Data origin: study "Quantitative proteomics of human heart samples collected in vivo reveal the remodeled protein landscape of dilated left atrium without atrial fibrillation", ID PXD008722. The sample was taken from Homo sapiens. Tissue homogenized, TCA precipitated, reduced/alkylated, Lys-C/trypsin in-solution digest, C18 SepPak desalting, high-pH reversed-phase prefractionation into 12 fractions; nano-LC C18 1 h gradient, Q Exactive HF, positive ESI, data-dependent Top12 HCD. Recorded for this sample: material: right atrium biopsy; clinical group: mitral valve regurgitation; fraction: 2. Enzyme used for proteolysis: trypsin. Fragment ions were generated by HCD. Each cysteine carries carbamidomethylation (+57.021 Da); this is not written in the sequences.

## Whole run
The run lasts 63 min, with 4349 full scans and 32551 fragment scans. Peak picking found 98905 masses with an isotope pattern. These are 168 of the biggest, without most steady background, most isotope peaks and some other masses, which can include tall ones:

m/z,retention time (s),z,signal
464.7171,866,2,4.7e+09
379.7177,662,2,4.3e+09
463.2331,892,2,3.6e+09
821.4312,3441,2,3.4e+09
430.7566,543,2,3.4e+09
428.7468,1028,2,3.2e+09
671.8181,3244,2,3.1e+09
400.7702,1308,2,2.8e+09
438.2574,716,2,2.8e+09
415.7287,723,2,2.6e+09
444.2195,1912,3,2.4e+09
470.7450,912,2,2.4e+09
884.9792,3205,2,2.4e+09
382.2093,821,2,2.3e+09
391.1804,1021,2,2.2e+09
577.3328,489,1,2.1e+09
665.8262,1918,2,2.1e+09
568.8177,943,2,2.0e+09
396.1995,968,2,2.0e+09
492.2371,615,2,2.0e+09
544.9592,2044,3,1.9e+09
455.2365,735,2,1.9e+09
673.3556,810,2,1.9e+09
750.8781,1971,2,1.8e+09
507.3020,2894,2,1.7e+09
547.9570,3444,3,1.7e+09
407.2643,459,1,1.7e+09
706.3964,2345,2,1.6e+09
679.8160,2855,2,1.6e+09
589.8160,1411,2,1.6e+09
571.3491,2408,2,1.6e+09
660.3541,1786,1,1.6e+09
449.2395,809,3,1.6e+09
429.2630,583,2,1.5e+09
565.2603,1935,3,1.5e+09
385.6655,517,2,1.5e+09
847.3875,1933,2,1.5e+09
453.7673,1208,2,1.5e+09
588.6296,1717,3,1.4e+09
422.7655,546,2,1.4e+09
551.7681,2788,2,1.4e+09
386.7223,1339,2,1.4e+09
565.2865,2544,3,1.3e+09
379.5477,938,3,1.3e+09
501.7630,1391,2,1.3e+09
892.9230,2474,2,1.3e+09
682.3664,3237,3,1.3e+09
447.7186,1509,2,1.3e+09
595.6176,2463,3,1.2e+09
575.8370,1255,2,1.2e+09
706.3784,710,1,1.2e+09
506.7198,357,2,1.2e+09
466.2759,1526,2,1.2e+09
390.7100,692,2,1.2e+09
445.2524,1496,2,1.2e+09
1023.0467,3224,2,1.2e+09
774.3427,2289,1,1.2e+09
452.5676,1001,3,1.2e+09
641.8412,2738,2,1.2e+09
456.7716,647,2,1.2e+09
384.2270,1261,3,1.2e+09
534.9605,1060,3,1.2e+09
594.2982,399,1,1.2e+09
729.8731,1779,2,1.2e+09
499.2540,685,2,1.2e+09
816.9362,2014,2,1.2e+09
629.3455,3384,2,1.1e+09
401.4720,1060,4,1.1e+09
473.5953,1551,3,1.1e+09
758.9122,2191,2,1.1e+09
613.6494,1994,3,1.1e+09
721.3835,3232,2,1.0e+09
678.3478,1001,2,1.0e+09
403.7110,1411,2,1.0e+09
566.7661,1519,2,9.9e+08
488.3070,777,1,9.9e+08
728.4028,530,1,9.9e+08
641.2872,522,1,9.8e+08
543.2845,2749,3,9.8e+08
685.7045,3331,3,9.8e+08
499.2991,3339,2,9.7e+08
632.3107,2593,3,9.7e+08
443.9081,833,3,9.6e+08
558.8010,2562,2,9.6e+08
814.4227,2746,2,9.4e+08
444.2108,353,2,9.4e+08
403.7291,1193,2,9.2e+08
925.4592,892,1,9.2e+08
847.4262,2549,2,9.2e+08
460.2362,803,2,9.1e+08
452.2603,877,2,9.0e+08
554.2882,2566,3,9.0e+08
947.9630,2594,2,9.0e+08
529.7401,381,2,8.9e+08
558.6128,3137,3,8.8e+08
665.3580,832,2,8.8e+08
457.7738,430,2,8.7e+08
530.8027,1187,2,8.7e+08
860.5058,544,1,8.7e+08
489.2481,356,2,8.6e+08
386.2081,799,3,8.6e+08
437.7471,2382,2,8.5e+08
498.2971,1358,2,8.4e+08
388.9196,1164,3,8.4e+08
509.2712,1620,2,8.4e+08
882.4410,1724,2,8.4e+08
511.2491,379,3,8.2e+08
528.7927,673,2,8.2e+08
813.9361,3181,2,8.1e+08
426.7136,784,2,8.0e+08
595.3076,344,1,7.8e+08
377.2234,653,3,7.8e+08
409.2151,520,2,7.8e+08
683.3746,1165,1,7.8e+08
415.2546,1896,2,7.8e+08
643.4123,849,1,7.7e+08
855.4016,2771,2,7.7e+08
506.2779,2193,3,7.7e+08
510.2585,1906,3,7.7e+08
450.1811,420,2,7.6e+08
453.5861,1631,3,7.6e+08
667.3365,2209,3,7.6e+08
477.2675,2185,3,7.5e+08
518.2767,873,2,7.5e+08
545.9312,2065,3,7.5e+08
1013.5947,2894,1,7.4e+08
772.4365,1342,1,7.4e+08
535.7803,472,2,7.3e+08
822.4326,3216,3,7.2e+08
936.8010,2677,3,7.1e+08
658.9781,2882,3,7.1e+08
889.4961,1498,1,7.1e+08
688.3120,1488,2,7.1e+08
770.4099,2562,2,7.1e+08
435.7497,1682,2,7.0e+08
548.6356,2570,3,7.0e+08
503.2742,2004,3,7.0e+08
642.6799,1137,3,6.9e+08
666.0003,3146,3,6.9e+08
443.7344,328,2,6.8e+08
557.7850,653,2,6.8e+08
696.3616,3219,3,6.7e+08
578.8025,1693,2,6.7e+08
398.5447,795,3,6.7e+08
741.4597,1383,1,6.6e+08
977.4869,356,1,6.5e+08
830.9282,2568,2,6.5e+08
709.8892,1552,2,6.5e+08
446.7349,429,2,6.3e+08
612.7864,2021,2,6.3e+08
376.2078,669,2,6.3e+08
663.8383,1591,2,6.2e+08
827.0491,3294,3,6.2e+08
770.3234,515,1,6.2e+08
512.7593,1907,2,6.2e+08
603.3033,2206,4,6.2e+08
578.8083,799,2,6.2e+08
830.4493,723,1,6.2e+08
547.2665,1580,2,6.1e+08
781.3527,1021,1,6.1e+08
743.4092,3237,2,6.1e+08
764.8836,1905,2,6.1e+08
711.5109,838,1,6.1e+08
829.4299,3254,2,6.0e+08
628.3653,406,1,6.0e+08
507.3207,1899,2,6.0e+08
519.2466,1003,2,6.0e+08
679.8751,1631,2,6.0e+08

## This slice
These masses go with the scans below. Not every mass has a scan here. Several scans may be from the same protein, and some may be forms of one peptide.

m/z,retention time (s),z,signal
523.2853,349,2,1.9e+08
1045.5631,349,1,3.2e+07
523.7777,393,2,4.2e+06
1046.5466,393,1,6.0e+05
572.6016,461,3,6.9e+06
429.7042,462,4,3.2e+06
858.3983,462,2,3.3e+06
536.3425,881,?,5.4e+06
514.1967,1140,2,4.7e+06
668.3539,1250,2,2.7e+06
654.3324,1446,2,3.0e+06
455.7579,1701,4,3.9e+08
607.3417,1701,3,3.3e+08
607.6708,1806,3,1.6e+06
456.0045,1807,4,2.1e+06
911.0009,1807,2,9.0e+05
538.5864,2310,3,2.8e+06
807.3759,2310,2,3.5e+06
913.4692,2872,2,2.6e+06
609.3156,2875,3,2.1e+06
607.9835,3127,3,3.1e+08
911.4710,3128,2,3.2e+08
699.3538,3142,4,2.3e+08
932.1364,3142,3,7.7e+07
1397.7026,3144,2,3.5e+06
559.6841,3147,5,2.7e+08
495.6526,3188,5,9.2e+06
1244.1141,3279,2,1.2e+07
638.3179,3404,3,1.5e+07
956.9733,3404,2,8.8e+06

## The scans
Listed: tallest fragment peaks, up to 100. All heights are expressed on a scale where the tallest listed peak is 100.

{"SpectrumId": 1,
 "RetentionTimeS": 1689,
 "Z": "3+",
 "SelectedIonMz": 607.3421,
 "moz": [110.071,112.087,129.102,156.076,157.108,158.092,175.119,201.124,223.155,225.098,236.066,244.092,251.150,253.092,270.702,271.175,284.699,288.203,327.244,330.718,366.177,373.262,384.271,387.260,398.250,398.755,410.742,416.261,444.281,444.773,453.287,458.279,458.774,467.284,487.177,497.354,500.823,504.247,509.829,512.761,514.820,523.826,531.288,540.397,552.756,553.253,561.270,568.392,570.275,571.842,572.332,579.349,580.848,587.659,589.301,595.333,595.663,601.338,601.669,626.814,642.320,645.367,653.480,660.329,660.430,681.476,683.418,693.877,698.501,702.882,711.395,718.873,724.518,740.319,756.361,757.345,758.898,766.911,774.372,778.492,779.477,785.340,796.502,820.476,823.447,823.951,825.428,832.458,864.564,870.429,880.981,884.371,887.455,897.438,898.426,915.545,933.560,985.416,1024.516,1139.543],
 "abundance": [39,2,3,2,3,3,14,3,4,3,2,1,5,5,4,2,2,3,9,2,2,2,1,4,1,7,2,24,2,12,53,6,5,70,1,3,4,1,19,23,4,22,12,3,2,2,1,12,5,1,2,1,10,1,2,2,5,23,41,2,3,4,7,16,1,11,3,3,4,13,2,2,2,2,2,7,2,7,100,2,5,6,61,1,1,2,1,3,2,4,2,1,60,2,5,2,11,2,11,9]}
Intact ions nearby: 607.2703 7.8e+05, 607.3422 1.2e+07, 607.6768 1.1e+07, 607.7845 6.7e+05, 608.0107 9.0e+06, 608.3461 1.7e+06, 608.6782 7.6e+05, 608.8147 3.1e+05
Top candidate: RKVLAIDHLNEDQLR
Certainty: near certain
Matched peaks:
ion	m/z
y6	774.372
b8++	467.284
b7	796.502
y7	887.455
precursor-NH3+++	601.669
imm(H)	110.071
y3	416.261
precursor-H2O+++	601.338
y8++	512.761
b9++	523.826
y5	660.329
y1	175.119
b12++	702.882
y4	531.288
b5	568.392
b8	933.560
y8	1024.516
b6	681.476
b10++	580.848
y9	1139.543
b7++	398.755
y6-NH3	757.345
b13++	766.911
a6	653.480
b8-H2O++	458.279
b7-NH3	779.477
y9++	570.275
internal-DH	253.092
b8-NH3++	458.774
internal-HL	251.150
b11++	645.367
b9-H2O++	514.820
y7-NH3	870.429
internal-HL-CO	223.155
y1-H2O	157.108
y14++	832.458
b12-H2O++	693.877
y1-NH3	158.092
y2	288.203
y5-H2O	642.320
internal-DH-CO	225.098
b4	497.354
a5	540.397
b7-H2O	778.492
b8-H2O	915.545
internal-IDH	366.177
imm(R-NH3)	112.087
y6-H2O	756.361
b10-NH3++	572.332
y2-NH3	271.175
y10++	626.814
y14-NH3++	823.951
y12++	718.873
b5++	284.699
y9-H2O++	561.270
internal-NEDQ	487.177
y8-NH3++	504.247
b10-H2O++	571.842
y3-H2O	398.250
internal-NE	244.092
b14++	823.447
b3	384.271

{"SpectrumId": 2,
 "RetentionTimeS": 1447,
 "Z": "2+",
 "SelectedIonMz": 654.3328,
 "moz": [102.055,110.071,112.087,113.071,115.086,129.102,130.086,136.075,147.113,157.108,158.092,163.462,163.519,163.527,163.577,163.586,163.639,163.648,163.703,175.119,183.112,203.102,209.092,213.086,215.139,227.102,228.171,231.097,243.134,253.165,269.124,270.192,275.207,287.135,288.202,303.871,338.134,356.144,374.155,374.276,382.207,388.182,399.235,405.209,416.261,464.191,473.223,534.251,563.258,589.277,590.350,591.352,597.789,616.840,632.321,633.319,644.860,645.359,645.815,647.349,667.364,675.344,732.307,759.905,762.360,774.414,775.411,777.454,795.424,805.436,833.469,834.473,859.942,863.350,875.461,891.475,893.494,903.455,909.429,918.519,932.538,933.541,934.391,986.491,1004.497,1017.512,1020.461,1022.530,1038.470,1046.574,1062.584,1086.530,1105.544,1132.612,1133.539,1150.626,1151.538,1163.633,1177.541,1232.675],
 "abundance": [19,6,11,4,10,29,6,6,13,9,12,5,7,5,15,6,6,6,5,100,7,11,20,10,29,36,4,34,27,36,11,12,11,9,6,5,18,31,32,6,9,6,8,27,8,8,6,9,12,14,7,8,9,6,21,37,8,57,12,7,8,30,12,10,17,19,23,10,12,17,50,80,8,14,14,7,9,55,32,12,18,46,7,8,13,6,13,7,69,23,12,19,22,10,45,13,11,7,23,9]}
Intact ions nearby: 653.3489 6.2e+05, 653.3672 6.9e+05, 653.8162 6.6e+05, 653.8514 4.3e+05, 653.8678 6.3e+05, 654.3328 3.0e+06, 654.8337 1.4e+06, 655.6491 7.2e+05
Top candidate: IREFEVETER
Certainty: near certain
Matched peaks:
ion	m/z
y1	175.119
y8	1038.470
b7	903.455
b9	1133.539
y5	633.319
b2-NH3	253.165
y7	909.429
b5	675.344
y3	405.209
y9-NH3	1177.541
a9	1105.544
imm(E)	102.055
b6	774.414
y6	762.360
a7	875.461
y9-NH3++	589.277
b8	1004.497
y8-H2O	1020.461
b2	270.192
y1-NH3	158.092
precursor-NH3++	645.815
imm(R-NH3)	112.087
b3-NH3	382.207
y4	534.251
y9++	597.789
y2-NH3	287.135
y1-H2O	157.108
b8-H2O	986.491
b3	399.235
a5	647.349
y3-NH3	388.182

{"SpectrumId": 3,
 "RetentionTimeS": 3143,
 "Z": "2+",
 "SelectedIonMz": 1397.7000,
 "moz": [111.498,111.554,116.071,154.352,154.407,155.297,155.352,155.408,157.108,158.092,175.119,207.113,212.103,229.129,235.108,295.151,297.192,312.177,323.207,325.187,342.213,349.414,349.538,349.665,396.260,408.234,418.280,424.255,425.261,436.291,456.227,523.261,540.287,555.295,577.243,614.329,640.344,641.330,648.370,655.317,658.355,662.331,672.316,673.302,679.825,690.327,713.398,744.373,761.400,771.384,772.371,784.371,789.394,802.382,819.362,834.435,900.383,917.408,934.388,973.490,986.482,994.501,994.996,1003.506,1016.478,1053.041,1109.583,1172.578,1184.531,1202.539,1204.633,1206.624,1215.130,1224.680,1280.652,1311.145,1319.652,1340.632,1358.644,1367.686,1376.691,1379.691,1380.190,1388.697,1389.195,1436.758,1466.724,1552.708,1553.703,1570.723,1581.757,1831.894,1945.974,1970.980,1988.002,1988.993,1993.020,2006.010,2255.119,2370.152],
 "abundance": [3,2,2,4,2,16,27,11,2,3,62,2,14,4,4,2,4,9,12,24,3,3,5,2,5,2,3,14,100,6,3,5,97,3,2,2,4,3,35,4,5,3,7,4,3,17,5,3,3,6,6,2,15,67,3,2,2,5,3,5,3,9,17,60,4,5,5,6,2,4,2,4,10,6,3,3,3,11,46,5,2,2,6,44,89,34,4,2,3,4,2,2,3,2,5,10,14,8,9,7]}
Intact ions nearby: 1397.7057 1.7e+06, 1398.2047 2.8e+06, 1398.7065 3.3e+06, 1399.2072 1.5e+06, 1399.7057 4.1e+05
Top candidate: SFMPNLVPPKIPDGERVDFDDIHR
Certainty: near certain
Matched peaks:
ion	m/z
y3	425.261
y4	540.287
precursor-NH3++	1389.195
y6	802.382
y1	175.119
y17++	1003.506
y11	1358.644
precursor-H2O++	1388.697
internal-PPKIPD	648.370
b13	1436.758
internal-PNL	325.187
y17-NH3++	994.996
b6	690.327
b7	789.394
internal-PN	212.103
internal-PNLV	424.255
b18	1993.020
internal-PPK	323.207
y11-H2O	1340.632
y21++	1215.130
y17-NH3	1988.993
b20	2255.119
y17-H2O++	994.501
y2	312.177
y17	2006.010
b21	2370.152
b6-H2O	672.316
b7-NH3	772.371
b11	1224.680
internal-PPKI	436.291
b7-H2O	771.384
y9	1172.578
y18++	1053.041
y7	917.408
y17-H2O	1988.002
y19++	1109.583
y4-NH3	523.261
y8	1016.478
b2	235.108
y13	1570.723
b6-NH3	673.302
y21-NH3++	1206.624
y5	655.317
y13-NH3	1553.703
a7	761.400
y22++	1280.652
a6	662.331
y1-NH3	158.092
internal-MPNL	456.227
y7-NH3	900.383
b5	577.243
y6-H2O	784.371
a2	207.113
y1-H2O	157.108
y13-H2O	1552.708
y3-NH3	408.234
y2-NH3	295.151

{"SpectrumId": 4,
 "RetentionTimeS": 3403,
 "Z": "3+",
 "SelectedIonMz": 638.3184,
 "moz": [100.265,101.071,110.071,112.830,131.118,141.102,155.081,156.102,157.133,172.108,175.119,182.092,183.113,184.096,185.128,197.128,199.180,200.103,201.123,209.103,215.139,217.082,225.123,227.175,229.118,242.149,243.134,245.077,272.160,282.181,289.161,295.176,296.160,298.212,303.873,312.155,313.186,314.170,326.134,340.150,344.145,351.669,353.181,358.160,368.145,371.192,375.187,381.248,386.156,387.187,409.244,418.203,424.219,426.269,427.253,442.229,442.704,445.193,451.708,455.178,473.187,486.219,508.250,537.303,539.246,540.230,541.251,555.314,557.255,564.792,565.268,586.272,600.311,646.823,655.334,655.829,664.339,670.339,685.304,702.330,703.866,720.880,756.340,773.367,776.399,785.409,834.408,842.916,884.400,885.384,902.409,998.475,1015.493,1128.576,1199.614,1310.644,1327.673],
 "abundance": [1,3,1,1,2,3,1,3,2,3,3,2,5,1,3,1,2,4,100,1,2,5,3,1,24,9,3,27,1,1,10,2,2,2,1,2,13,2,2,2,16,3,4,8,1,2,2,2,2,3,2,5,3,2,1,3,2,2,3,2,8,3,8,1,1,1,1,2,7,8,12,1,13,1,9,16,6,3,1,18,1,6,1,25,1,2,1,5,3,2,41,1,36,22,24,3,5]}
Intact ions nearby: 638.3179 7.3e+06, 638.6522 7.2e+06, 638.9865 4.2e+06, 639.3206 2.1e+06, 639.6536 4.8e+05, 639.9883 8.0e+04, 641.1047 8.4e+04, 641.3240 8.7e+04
Top candidate: DLN(+0.98)ELQALIEAHFENR
Certainty: near certain
Matched peaks:
ion	m/z
a2	201.123
y7	902.409
y8	1015.493
internal-N(+0.98)E	245.077
y6	773.367
b2	229.118
y10	1199.614
y9	1128.576
y5	702.330
b3	344.145
y11-NH3++	655.829
y10++	600.311
internal-LQA	313.186
y4	565.268
y2	289.161
internal-LQ	242.149
y11-H2O++	655.334
y8++	508.250
b4	473.187
y9++	564.792
internal-LN(+0.98)E	358.160
y12++	720.880
y11++	664.339
y11	1327.673
y14++	842.916
y3	418.203
internal-N(+0.98)E-CO	217.082
internal-QA	200.103
internal-ELQ-H2O	353.181
internal-EL	243.134
y7++	451.708
imm(Q)	101.071
internal-EL-H2O	225.123
y5++	351.669
y6++	387.187
internal-N(+0.98)ELQ	486.219
y1	175.119
y11-NH3	1310.644
internal-ELQA	442.229
y7-H2O	884.400
internal-AL	185.128
internal-QA-CO	172.108
b3-H2O	326.134
y13++	785.409
internal-LQAL	426.269
y7-NH3	885.384
y7-H2O++	442.704
internal-IEA-H2O	296.160
internal-AL-CO	157.133
b4-H2O	455.178
internal-LI-CO	199.180
internal-EL-CO	215.139
internal-LN(+0.98)E-H2O	340.150
a4	445.193
internal-ELQ	371.192
internal-ALI	298.212
internal-IEA	314.170
y13-H2O++	776.399
internal-LI	227.175
b5	586.272
imm(H)	110.071
y14-NH3++	834.408
y8-NH3	998.475
y5-NH3	685.304
internal-ALIE	427.253
internal-AH	209.103
y6-NH3	756.340

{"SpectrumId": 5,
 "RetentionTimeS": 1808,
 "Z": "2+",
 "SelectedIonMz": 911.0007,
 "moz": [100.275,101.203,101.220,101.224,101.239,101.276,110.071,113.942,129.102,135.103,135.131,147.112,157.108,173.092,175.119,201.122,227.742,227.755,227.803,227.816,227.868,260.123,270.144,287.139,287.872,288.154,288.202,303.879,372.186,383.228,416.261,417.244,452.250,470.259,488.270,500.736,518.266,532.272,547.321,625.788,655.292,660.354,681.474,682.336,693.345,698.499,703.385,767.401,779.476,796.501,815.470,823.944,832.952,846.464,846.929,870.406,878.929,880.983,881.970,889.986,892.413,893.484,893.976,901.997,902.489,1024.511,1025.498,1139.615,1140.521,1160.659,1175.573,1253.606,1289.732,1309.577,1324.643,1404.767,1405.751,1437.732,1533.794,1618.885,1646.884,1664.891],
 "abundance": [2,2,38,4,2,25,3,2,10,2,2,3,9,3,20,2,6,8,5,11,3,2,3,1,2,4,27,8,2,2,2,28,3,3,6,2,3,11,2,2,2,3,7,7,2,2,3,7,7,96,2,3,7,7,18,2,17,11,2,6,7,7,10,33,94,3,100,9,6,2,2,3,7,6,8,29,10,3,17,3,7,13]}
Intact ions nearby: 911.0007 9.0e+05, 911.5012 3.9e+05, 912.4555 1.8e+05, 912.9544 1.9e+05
Compared with scan 1, the neutral mass is about 0.98 Da heavier. Shared peaks include scan 1's b6, b7, y1 and y2. Moved by the same mass, divided by the ion's charge: that scan's b13++ to 767.401, b14++ to 823.944, y3 to 417.244, y4 to 532.272, y8 to 1025.498.
Top candidate: RKVLAIDHLNEDQ(+0.98)LR
Certainty: near certain
Matched peaks:
ion	m/z
y8	1025.498
b7	796.501
precursor-NH3++	902.489
precursor-H2O++	901.997
b12	1404.767
y3	417.244
y2	288.202
y1	175.119
b13	1533.794
y14	1664.891
y4	532.272
y1-H2O	157.108
y11	1324.643
b6	681.474
b7-NH3	779.476
b11	1289.732
b14	1646.884
y14++	832.952
b13++	767.401
y9	1140.521
y10	1253.606
a14	1618.885
b14++	823.944
y12	1437.732
imm(H)	110.071

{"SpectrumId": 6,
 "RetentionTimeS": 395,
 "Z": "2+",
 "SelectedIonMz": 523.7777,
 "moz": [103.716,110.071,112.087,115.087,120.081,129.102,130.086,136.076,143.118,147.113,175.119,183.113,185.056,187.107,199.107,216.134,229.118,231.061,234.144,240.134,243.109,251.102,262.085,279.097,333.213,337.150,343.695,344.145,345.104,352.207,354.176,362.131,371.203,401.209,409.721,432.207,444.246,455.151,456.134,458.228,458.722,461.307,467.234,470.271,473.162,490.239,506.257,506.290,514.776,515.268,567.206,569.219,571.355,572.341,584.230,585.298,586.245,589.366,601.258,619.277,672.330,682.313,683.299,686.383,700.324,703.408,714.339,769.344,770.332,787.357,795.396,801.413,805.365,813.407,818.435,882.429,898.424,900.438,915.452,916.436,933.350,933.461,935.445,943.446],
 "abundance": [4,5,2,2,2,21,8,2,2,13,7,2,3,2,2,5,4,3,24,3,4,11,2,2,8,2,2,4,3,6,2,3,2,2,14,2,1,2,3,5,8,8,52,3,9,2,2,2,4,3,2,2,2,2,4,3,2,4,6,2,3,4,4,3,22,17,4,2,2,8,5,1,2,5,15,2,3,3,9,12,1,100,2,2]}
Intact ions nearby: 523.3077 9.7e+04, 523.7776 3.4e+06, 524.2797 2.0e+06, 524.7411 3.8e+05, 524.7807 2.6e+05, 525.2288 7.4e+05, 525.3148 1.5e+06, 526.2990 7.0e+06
Top candidate: IN(+0.98)DNQKVSK
Certainty: near certain
Matched peaks:
ion	m/z
y8	933.461
y8++	467.234
y2	234.144
y1-H2O	129.102
y6	703.408
y7	818.435
y7++	409.721
y1	147.113
y8-NH3	916.436
y8-H2O	915.452
internal-N(+0.98)DNQ	473.162
y3	333.213
y4	461.307
y1-NH3	130.086
y8-NH3++	458.722
y6++	352.207
b7-H2O	795.396
y2-H2O	216.134
b7	813.407
y8-H2O++	458.228
b2	229.118
y5	589.366
b6	714.339
b3	344.145
internal-NQ	243.109
precursor-H2O++	514.776
internal-NQKV	470.271
internal-N(+0.98)D	231.061
b8	900.438
internal-N(+0.98)DN	345.104
precursor-NH3++	515.268
y6-NH3	686.383
y7-NH3++	401.209
internal-NQK	371.203
b5-NH3	569.219
y5-H2O	571.355
y5-NH3	572.341
b5	586.245
internal-VS	187.107
y6-NH3++	343.695
b8-H2O	882.429
y7-NH3	801.413

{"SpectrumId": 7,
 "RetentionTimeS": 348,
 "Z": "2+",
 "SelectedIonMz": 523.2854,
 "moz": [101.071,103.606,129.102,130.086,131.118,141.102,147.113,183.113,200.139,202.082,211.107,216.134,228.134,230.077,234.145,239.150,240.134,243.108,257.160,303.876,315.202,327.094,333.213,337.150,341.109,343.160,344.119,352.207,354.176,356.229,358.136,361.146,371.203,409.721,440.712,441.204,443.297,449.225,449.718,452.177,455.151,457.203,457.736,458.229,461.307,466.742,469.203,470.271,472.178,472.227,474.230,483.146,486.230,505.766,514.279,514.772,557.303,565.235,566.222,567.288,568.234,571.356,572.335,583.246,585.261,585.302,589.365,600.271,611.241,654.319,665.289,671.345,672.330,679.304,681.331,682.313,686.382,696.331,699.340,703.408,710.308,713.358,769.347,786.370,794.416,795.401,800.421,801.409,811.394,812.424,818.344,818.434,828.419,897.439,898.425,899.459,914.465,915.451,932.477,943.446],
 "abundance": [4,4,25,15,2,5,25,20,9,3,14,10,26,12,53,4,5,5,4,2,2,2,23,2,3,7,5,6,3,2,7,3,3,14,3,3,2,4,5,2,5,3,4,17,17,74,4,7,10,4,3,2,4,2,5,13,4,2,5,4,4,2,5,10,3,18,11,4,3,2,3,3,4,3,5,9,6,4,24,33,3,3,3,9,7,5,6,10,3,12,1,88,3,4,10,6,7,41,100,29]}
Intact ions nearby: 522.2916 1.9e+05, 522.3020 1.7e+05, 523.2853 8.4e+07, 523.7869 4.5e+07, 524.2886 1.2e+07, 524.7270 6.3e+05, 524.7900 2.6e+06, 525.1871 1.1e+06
Relative to scan 6, the neutral mass is about 0.98 Da lighter. The peaks in common include scan 6's y2, y3, y4, y5, y6, y6++, y7 and y7++. Shifted by that mass: that scan's b2 to 228.134, b3 to 343.160, b5 to 585.261, b6 to 713.358, b7 to 812.424.
Top candidate: INDNQKVSK
Certainty: near certain
Matched peaks:
ion	m/z
y8	932.477
y7	818.434
y8++	466.742
y2	234.145
y8-NH3	915.451
y6	703.408
b2	228.134
y1-H2O	129.102
y1	147.113
y3	333.213
y8-NH3++	458.229
y4	461.307
y1-NH3	130.086
b2-NH3	211.107
y7++	409.721
precursor-NH3++	514.772
b7	812.424
internal-ND	230.077
y5	589.365
y7-NH3	801.409
y2-H2O	216.134
internal-NDNQ	472.178
a2	200.139
y8-H2O	914.465
b7-H2O	794.416
internal-DNQ	358.136
b3	343.160
internal-NQKV	470.271
b8	899.459
y6++	352.207
y7-H2O	800.421
y6-NH3	686.382
y5-NH3	572.335
precursor-H2O++	514.279
internal-NDN	344.119
internal-NQ	243.108
b7-NH3	795.401
internal-QK	257.160
imm(Q)	101.071
internal-DNQK	486.230
b5-NH3	568.234
y8-H2O++	457.736
b6-NH3	696.331
internal-ND-CO	202.082
b4	457.203
internal-NQK	371.203
b5	585.261
b6	713.358
y5-H2O	571.356
y3-H2O	315.202
y4-H2O	443.297
internal-QKV	356.229

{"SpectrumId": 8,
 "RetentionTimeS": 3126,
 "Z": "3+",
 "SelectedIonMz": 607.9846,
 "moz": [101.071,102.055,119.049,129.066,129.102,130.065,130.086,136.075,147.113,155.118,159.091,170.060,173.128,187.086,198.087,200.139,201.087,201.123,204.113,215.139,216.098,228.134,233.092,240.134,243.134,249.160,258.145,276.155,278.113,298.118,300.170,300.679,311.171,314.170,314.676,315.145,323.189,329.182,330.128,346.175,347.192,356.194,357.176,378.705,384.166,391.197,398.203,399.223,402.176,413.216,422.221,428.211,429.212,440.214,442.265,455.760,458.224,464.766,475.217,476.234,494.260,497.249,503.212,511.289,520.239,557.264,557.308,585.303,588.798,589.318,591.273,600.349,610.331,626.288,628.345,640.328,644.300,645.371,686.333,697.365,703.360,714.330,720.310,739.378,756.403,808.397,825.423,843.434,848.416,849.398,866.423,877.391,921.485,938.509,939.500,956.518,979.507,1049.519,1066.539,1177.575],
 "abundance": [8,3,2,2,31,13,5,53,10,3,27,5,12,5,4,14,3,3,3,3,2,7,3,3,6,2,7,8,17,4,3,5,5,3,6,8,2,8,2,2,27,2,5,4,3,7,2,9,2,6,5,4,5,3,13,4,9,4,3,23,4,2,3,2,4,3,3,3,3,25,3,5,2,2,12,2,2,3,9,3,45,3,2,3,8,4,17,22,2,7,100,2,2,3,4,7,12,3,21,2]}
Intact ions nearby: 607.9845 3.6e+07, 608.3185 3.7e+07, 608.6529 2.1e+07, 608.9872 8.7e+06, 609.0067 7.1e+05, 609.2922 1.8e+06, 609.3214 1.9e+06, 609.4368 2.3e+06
Top candidate: AKELWQSIYNLEAEK
Certainty: near certain
Matched peaks:
ion	m/z
y7	866.423
imm(Y)	136.075
y6	703.360
y1-H2O	129.102
imm(W)	159.091
y3	347.192
y5	589.318
y4	476.234
b7	843.434
y9	1066.539
b7-H2O	825.423
internal-YN	278.113
b2	200.139
b4	442.265
internal-SI-CO	173.128
y8	979.507
b5	628.345
y1	147.113
y6-NH3	686.333
y4-H2O	458.224
imm(Q)	101.071
internal-WQ	315.145
y2	276.155
b6	756.403
b3	329.182
y7-NH3	849.398
y2-H2O	258.145
b8	956.518
internal-IYN	391.197
internal-NL	228.134
b5++	314.676
b7-H2O++	413.216
internal-EL	243.134
a5	600.349
b3-H2O	311.171
internal-ELW	429.212
internal-NLE	357.176
b7++	422.221
y1-NH3	130.086
internal-NLEA	428.211
internal-YNLE	520.239
internal-QS-H2O	198.087
b8-NH3	939.500
b6++	378.705
internal-LEA	314.170
internal-WQS-H2O	384.166
b6-NH3	739.378
internal-LW	300.170
b8-H2O	938.509
internal-EL-CO	215.139
internal-KELW	557.308
y9-NH3	1049.519
internal-EA	201.087
y10-H2O++	588.798
imm(E)	102.055
internal-SI	201.123
b5-H2O	610.331
y10-NH3	1177.575
y7-H2O	848.416
internal-QS	216.098
internal-EAE	330.128
internal-WQS	402.176

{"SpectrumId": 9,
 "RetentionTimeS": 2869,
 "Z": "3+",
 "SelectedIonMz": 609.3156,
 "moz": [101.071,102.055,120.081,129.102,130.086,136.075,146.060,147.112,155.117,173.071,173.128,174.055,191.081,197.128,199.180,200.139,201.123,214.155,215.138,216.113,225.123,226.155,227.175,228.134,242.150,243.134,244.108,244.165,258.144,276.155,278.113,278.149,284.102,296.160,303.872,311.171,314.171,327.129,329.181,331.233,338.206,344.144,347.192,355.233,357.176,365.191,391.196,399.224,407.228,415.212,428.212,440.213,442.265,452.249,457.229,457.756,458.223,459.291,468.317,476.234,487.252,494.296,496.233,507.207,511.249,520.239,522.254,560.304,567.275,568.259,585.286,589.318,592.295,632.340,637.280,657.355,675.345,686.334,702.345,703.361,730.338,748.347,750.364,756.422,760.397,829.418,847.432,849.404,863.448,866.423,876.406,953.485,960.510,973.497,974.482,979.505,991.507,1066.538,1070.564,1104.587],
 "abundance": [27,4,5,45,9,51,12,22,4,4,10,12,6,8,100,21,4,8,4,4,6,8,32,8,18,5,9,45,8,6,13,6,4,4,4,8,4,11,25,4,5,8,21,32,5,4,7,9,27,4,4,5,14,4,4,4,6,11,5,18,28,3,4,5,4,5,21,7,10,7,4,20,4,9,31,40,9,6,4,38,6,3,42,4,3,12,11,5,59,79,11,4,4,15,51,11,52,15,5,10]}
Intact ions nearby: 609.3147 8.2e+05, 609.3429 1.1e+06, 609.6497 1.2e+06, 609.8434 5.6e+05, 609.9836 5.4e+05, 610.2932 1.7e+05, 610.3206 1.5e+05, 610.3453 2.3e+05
Relative to scan 8, this peptide measures about 3.99 Da heavier. The peaks in common include scan 8's y2, y3, y4, y5, y6, y7, y8 and y9. Moved by the same mass: that scan's b5 to 632.340, b6 to 760.397, b7 to 847.432, b8 to 960.510.
Top candidate: AKELW(+3.99)QSIYNLEAEK
Certainty: very likely
Matched peaks:
ion	m/z
y7	866.423
imm(Y)	136.075
y1-H2O	129.102
y6	703.361
imm(Q)	101.071
b3	329.181
y1	147.112
b2	200.139
y3	347.192
y5	589.318
y4	476.234
y9	1066.538
b4	442.265
b7-H2O	829.418
y8	979.505
b7	847.432
b5	632.340
y1-NH3	130.086
y2-H2O	258.144
b3-H2O	311.171
internal-IYN	391.196
y2	276.155
y6-NH3	686.334
y4-H2O	458.223
internal-YNLE	520.239
y7-NH3	849.404
internal-NLE	357.176
internal-LEA-H2O	296.160
b7-H2O++	415.212
b8	960.510
imm(E)	102.055
internal-LEA	314.171
internal-NLEA	428.212
b6	760.397

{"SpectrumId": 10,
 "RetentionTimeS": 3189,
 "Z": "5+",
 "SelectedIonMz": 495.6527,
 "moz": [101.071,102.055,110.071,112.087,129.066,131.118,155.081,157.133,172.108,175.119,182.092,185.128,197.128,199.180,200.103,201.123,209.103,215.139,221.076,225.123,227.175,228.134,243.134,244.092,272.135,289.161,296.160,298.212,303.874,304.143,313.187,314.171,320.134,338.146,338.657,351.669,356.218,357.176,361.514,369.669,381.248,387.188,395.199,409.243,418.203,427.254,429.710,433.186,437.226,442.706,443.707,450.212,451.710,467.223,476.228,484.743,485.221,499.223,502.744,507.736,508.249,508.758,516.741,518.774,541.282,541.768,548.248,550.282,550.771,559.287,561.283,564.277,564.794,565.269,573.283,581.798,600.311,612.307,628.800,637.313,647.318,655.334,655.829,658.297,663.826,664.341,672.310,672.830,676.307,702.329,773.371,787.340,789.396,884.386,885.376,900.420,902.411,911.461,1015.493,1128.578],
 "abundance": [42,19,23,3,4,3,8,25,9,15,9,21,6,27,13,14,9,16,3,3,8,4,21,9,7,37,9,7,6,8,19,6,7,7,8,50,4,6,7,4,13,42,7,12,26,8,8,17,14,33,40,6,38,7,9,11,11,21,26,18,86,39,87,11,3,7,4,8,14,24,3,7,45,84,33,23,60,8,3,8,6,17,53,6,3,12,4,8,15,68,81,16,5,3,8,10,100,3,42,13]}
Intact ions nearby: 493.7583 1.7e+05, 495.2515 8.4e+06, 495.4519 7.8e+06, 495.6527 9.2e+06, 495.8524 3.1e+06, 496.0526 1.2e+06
Top candidate: RM(+15.99)EKDLNELQALIEAHFENR selected as M+2
Certainty: near certain
Matched peaks:
ion	m/z
y7	902.411
b8++	516.741
y8++	508.249
y4	565.269
y6	773.371
y5	702.329
y10++	600.311
y11-NH3++	655.829
y5++	351.669
y9++	564.794
imm(Q)	101.071
y6++	387.188
y8	1015.493
b7-NH3++	443.707
y7++	451.710
y2	289.161
b9++	573.283
y7-H2O++	442.706
internal-LI-CO	199.180
y3	418.203
internal-AL-CO	157.133
imm(H)	110.071
internal-EL	243.134
internal-AL	185.128
internal-LQA	313.187
imm(E)	102.055
b8-H2O++	507.736
b3	433.186
y11-H2O++	655.334
internal-EL-CO	215.139
y1	175.119
b5	676.307
y9	1128.578
internal-QA	200.103
y11++	664.341
internal-AH	209.103
internal-QA-CO	172.108
internal-NE	244.092
internal-IEA-H2O	296.160
internal-LI	227.175
b5-CH4SO	612.307
internal-ALIE	427.254
b5++	338.657
b2	304.143
b11++	672.830
b10++	637.313
y7-NH3	885.376
b9-H2O++	564.277
b6++	395.199
internal-EAH-H2O	320.134
internal-ALI	298.212
internal-EAH	338.146
y2-NH3	272.135
internal-LNE	357.176
b5-H2O	658.297
internal-IEA	314.171
b6	789.396
y4-NH3	548.248
internal-LIE	356.218
internal-LN	228.134
b10-NH3++	628.800
b4	561.283
internal-EL-H2O	225.123
imm(R-NH3)	112.087
b11-H2O++	663.826

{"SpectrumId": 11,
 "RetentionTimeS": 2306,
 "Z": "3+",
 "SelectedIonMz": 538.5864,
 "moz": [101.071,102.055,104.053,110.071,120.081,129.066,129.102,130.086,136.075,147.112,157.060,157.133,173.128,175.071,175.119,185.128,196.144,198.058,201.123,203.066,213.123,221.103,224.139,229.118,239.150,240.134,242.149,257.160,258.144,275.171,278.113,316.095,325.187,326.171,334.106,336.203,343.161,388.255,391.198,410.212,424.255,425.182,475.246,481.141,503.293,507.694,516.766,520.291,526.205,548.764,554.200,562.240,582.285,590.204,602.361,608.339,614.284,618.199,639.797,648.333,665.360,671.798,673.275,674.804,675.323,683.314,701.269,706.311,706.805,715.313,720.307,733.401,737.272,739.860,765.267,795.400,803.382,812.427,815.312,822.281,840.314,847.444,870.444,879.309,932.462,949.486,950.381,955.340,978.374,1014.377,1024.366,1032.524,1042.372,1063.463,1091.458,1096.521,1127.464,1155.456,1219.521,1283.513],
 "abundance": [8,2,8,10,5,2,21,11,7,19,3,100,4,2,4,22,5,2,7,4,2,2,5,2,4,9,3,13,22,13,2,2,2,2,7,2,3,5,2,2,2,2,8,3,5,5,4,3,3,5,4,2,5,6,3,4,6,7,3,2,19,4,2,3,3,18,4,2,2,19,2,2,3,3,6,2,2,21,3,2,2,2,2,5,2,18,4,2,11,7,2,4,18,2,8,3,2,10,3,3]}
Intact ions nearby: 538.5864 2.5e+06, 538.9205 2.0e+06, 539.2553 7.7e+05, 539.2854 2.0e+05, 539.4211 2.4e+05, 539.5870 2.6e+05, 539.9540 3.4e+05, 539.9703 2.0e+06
Top candidate: ALSN(+0.98)MM(+15.99)HFGGYIQK
Certainty: near certain
Matched peaks:
ion	m/z
a2	157.133
b2	185.128
y2-NH3	258.144
y1-H2O	129.102
y7	812.427
y1	147.112
y12++	715.313
y6	665.360
y12-CH4SO++	683.314
y8	949.486
y2-H2O	257.160
y2	275.171
y1-NH3	130.086
imm(H)	110.071
imm(M)	104.053
imm(Q)	101.071
y8++	475.246
internal-SN(+0.98)M	334.106
internal-LS	201.123
imm(Y)	136.075
y10++	614.284
y3	388.255
imm(F)	120.081
y10-CH4SO++	582.285
y9++	548.764
y9-CH4SO++	516.766
y11++	671.798
internal-LS-CO	173.128
y5	608.339
internal-SN(+0.98)	203.066
y9-CH4SO	1032.524
internal-IQ	242.149
internal-SN(+0.98)MM(+15.99)	481.141
y11-CH4SO++	639.797
y9	1096.521
y7-NH3	795.400
internal-GGYI	391.198
y12-NH3++	706.805
y6-NH3	648.333
internal-FGGY	425.182
internal-SN(+0.98)-CO	175.071
y8-NH3	932.462
internal-SN(+0.98)M-H2O	316.095
internal-GGY	278.113
y12-H2O++	706.311

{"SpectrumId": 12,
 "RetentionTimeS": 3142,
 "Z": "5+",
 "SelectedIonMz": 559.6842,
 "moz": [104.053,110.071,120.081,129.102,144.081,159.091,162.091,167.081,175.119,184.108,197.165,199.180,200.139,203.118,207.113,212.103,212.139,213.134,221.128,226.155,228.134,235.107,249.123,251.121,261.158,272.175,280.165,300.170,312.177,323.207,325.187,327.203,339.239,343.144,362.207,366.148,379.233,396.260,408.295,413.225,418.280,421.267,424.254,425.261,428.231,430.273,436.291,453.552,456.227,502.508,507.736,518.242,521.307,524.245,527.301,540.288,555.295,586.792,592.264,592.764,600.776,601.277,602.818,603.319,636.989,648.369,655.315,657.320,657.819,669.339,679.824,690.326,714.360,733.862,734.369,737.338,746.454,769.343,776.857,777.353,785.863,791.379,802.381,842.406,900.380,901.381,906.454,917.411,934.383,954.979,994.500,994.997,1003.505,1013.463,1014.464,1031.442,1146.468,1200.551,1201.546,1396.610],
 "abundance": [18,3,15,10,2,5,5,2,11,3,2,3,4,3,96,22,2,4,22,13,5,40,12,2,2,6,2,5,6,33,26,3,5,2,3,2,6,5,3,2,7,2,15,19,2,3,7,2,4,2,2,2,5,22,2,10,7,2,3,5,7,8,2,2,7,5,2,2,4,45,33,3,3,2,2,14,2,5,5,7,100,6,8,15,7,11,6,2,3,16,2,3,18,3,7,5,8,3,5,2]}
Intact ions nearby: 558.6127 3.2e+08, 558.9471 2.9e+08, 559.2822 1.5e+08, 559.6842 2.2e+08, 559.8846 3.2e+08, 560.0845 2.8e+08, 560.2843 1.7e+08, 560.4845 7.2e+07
The same neutral mass as scan 3, at another charge and at about the same time. The peaks in common include scan 3's y1, y2, y3, y4, y5, y6, y7 and y17++.
Top candidate: SFMPNLVPPKIPDGERVDFDDIHR
Certainty: near certain
Matched peaks:
ion	m/z
y13++	785.863
a2	207.113
y17+++	669.339
b2	235.107
y11++	679.824
internal-PPK	323.207
internal-PNL	325.187
internal-PN	212.103
y13+++	524.245
y3	425.261
y17++	1003.505
imm(M)	104.053
y16++	954.979
internal-PNLV	424.254
imm(F)	120.081
y14++	842.406
y12++	737.338
internal-PK	226.155
y1	175.119
y4	540.288
y6	802.381
internal-PPKI	436.291
y16+++	636.989
y13-NH3++	777.353
y7-NH3	900.380
y2	312.177
y15++	906.454
y13-H2O++	776.857
internal-PKI	339.239
internal-NL	228.134
internal-PNLVP	521.307
internal-PPKIPD	648.369
internal-NL-CO	200.139
y3++	213.134
internal-MPNL	456.227
internal-NLV	327.203
y17-NH3++	994.997
b6	690.326
imm(H)	110.071
internal-PN-CO	184.108
y17-H2O++	994.500
y9++	586.792
internal-MPN	343.144
b3	366.148
y7	917.411
y11+++	453.552
y5	655.315

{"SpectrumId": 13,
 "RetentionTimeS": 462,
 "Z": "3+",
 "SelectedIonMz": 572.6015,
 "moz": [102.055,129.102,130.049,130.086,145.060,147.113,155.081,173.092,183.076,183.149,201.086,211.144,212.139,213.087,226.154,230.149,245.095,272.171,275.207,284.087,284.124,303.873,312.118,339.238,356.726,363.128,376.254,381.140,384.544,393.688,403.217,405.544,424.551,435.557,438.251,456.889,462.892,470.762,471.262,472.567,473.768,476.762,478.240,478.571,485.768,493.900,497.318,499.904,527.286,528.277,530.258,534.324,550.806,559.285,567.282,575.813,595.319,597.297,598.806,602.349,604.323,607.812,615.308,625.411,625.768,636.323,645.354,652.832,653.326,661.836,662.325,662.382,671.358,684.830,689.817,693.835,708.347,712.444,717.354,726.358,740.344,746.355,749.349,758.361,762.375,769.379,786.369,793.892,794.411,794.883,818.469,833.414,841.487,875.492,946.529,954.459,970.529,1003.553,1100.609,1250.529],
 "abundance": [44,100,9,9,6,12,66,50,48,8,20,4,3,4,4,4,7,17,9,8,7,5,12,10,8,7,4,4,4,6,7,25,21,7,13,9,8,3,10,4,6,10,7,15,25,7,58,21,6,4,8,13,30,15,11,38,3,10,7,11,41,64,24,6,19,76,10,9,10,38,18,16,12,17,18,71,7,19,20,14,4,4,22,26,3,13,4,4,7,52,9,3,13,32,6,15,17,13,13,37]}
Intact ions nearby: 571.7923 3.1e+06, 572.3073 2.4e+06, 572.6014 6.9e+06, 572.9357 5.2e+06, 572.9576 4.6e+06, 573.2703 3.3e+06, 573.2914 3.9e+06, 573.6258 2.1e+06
Top candidate: EAEDGPM(+15.99)EESKPKPR
Certainty: near certain
Matched peaks:
ion	m/z
y11++	636.323
y12++	693.835
y10++	607.812
y4	497.318
a2	173.092
b2-H2O	183.076
a1	102.055
y11-CH4SO++	604.323
y10-CH4SO++	575.813
y12-CH4SO++	661.836
y13++	758.361
y8++	485.768
y13-H2O++	749.349
b2	201.086
y6	712.444
y2	272.171
y12-H2O++	684.830
y8	970.529
y9++	559.285
y13-CH4SO++	726.358
y7	841.487
b3-H2O	312.118
y8-H2O++	476.762
y6++	356.726
y12+++	462.892
y10-H2O++	598.806
y9-CH4SO++	527.286
y5	625.411
Likely interfering peptide: KPLKPCCACPETKK (3+, m/z 572.96): y1 147.113, b2 226.154, y2 275.207, b3 339.238, y3 376.254, y5 602.349, y6 762.375, y7 833.414, y10 1250.529

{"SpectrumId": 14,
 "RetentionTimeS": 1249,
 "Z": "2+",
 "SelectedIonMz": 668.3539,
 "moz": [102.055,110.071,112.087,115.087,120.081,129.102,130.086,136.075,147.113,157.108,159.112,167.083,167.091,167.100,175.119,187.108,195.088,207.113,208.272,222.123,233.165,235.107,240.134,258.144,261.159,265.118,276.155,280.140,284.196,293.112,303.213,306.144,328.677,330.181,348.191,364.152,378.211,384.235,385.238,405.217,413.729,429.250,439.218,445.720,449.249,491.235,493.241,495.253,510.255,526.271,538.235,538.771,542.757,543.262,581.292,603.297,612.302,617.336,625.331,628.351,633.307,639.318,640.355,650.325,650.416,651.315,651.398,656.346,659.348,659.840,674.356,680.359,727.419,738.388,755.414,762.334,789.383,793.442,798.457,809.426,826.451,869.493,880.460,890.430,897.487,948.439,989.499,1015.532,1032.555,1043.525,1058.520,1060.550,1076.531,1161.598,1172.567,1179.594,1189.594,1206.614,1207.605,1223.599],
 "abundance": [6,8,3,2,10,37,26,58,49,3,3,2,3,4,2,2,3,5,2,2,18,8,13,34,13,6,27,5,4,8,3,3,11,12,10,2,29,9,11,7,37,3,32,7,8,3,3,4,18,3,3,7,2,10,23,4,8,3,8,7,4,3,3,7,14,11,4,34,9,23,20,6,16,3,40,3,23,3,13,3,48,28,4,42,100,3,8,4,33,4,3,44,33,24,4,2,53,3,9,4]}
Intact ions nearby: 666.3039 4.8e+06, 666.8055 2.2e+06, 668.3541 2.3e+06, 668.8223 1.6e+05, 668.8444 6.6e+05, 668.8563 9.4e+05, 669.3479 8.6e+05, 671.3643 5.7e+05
Top candidate: RANSNLVAAYEK
Certainty: near certain
Matched peaks:
ion	m/z
b9	897.487
imm(Y)	136.075
b11	1189.594
y1	147.113
b8	826.451
b10	1060.550
b7	755.414
b8++	413.729
y1-H2O	129.102
y2-H2O	258.144
b6	656.346
a10	1032.555
y3	439.218
b7++	378.211
a9	869.493
y2	276.155
y1-NH3	130.086
a11	1161.598
precursor-NH3++	659.840
y5	581.292
y4	510.255
a7	727.419
a8	798.457
b6++	328.677
b5	543.262
precursor-H2O++	659.348
b9++	449.249
internal-YE	293.112
internal-AY	235.107
b8-NH3++	405.217
a6	628.351
imm(E)	102.055
y6	680.359
internal-YE-CO	265.118
internal-AY-CO	207.113
b9-NH3	880.460
internal-LVA	284.196
b11-NH3	1172.567
b10-NH3	1043.525
b7-NH3	738.388
b8-NH3	809.426
internal-AAY	306.144
b6-NH3	639.318
imm(R-NH3)	112.087
y7	793.442
internal-AYE	364.152
y11	1179.594

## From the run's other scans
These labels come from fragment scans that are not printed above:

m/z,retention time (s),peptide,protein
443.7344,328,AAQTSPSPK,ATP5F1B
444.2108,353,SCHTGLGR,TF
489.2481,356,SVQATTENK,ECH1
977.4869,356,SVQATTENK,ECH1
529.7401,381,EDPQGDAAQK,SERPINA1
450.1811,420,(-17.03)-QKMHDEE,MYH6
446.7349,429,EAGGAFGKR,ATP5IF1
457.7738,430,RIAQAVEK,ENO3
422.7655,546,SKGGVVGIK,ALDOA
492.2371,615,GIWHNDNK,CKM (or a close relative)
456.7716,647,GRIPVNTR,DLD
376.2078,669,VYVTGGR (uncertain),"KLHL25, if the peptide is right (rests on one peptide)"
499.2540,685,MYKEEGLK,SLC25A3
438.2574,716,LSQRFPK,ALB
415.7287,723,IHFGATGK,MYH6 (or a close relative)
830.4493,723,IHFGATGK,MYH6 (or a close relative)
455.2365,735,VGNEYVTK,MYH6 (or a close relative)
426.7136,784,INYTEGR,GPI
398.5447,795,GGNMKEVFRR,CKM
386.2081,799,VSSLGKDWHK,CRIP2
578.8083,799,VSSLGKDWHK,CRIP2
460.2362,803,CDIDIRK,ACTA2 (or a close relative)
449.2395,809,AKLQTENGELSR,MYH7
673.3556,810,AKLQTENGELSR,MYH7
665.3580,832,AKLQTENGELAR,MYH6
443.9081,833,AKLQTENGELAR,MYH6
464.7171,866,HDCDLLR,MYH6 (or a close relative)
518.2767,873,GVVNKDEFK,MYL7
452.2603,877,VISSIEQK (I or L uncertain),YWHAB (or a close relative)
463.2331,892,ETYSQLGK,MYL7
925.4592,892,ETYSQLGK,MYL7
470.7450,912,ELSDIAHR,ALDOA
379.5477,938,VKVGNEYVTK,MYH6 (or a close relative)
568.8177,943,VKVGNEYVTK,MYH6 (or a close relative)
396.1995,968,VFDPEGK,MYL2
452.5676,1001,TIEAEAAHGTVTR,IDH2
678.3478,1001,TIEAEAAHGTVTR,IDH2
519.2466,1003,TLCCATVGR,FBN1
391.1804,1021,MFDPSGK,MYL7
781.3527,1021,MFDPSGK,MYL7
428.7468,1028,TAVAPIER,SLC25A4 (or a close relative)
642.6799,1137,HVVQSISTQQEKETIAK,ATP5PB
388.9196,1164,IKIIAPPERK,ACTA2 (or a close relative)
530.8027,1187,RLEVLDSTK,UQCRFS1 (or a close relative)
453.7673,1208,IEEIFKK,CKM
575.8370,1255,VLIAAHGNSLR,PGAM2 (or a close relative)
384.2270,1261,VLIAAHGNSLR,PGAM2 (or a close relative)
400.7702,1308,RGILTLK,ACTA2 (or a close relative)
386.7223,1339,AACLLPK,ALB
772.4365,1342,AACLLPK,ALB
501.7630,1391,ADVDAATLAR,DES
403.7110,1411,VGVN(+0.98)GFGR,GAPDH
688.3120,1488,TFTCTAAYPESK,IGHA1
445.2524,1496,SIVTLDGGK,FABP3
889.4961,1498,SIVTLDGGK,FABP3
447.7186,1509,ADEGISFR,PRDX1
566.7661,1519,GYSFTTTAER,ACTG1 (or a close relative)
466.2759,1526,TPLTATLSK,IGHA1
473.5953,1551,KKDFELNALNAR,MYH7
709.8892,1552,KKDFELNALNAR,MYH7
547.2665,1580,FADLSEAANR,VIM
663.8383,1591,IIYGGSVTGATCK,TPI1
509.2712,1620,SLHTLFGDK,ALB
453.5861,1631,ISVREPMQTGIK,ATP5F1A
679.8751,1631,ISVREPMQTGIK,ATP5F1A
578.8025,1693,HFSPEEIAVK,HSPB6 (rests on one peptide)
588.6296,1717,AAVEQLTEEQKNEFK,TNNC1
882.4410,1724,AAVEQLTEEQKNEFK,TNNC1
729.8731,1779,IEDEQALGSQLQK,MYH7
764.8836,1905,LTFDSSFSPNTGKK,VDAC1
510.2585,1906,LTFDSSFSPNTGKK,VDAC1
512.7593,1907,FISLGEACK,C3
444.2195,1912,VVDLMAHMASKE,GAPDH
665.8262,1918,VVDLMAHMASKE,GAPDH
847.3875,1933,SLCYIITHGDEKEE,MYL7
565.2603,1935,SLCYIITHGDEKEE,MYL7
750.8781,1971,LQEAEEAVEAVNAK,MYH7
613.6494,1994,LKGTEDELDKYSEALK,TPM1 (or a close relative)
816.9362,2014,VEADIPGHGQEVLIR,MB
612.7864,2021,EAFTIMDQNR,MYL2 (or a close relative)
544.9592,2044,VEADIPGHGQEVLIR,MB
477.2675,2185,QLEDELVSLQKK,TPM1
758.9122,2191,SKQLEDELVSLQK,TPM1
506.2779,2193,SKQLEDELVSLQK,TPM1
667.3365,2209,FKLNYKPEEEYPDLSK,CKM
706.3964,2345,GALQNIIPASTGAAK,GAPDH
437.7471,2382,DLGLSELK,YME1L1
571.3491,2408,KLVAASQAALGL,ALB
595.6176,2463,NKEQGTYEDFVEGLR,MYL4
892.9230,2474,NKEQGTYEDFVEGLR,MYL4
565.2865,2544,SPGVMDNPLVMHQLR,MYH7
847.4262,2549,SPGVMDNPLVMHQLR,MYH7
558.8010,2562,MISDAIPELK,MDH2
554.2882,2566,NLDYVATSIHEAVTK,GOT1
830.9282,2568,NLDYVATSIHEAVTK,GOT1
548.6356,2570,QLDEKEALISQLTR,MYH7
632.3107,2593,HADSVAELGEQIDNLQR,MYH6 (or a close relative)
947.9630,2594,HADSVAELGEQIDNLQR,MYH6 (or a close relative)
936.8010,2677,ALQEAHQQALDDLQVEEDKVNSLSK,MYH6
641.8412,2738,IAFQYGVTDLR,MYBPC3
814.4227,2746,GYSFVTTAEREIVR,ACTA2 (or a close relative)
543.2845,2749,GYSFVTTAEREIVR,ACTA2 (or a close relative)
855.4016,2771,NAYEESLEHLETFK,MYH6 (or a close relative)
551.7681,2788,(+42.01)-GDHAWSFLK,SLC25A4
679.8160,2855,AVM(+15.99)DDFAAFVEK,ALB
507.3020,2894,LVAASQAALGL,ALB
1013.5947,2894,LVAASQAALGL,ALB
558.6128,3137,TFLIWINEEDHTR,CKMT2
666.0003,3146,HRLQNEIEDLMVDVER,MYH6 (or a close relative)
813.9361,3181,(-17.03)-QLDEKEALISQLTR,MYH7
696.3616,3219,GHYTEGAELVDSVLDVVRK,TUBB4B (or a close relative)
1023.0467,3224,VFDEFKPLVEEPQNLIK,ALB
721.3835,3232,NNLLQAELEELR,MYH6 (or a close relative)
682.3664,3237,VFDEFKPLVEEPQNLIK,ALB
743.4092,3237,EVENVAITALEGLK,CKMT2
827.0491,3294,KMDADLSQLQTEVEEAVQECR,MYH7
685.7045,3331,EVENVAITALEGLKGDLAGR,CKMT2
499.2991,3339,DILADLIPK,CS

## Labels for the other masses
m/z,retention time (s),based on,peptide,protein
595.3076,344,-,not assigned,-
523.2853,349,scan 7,INDNQKVSK,TNNT2
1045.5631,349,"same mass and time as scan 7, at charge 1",INDNQKVSK,TNNT2
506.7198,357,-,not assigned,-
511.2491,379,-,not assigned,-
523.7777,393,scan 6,IN(+0.98)DNQKVSK,TNNT2
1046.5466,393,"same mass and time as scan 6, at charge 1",IN(+0.98)DNQKVSK,TNNT2
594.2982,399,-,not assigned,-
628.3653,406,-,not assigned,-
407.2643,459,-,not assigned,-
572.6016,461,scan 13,EAEDGPM(+15.99)EESKPKPR,TNNT2
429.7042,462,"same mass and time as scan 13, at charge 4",EAEDGPM(+15.99)EESKPKPR,TNNT2
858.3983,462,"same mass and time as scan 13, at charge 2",EAEDGPM(+15.99)EESKPKPR,TNNT2
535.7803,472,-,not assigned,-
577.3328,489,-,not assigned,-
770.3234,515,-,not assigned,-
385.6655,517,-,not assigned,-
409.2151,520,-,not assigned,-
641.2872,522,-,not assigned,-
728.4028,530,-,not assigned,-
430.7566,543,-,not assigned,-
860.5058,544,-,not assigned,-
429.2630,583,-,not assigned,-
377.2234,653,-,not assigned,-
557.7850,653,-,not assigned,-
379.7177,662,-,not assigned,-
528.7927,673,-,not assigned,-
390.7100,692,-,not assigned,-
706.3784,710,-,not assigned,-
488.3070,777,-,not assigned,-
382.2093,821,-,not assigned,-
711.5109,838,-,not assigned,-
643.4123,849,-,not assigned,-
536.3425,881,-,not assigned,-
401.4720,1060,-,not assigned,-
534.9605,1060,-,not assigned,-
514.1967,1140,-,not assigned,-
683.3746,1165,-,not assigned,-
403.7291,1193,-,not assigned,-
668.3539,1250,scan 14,RANSNLVAAYEK,MCC
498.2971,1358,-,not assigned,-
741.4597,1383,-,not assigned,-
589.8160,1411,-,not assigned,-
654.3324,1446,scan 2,IREFEVETER,MCC
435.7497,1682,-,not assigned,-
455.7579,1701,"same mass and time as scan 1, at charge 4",RKVLAIDHLNEDQLR,TNNT2
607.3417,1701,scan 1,RKVLAIDHLNEDQLR,TNNT2
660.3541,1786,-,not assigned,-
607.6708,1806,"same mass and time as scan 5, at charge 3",RKVLAIDHLNEDQ(+0.98)LR,TNNT2
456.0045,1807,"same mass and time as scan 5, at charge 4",RKVLAIDHLNEDQ(+0.98)LR,TNNT2
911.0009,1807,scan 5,RKVLAIDHLNEDQ(+0.98)LR,TNNT2
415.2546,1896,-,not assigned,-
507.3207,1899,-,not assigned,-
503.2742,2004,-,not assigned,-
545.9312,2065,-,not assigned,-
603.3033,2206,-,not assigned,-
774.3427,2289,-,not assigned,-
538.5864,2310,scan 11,ALSN(+0.98)MM(+15.99)HFGGYIQK,TNNT2
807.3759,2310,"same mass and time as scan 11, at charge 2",ALSN(+0.98)MM(+15.99)HFGGYIQK,TNNT2
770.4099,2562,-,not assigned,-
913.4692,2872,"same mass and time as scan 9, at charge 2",AKELW(+3.99)QSIYNLEAEK,TNNT2
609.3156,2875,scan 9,AKELW(+3.99)QSIYNLEAEK,TNNT2
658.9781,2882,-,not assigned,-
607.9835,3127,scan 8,AKELWQSIYNLEAEK,TNNT2
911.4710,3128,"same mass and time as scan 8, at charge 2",AKELWQSIYNLEAEK,TNNT2
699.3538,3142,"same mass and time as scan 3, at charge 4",SFMPNLVPPKIPDGERVDFDDIHR,TNNT2
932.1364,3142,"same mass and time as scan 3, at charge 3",SFMPNLVPPKIPDGERVDFDDIHR,TNNT2
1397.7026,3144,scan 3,SFMPNLVPPKIPDGERVDFDDIHR,TNNT2
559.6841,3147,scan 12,SFMPNLVPPKIPDGERVDFDDIHR,TNNT2
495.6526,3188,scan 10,RM(+15.99)EKDLNELQALIEAHFENR selected as M+2,TNNT2
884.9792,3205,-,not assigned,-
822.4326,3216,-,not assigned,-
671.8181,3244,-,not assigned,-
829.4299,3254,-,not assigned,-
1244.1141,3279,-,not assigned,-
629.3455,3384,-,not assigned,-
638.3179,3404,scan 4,DLN(+0.98)ELQALIEAHFENR,TNNT2
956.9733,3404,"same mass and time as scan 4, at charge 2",DLN(+0.98)ELQALIEAHFENR,TNNT2
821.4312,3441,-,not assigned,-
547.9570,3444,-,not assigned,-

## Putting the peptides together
- Scans 1, 3, 4, 5, 6, 7, 8, 9, 10, 11, 12 and 13: 8 peptides of Troponin T, cardiac muscle (TNNT2, P45379). These scans cover residues 64-102, 104-123, 187-200, 226-240, 243-257 and 278-286 of its 298 residues.
- Scans 2 and 14: 2 peptides of Colorectal mutant cancer protein (MCC, P23508). These scans cover residues 393-402 and 767-778 of its 829 residues.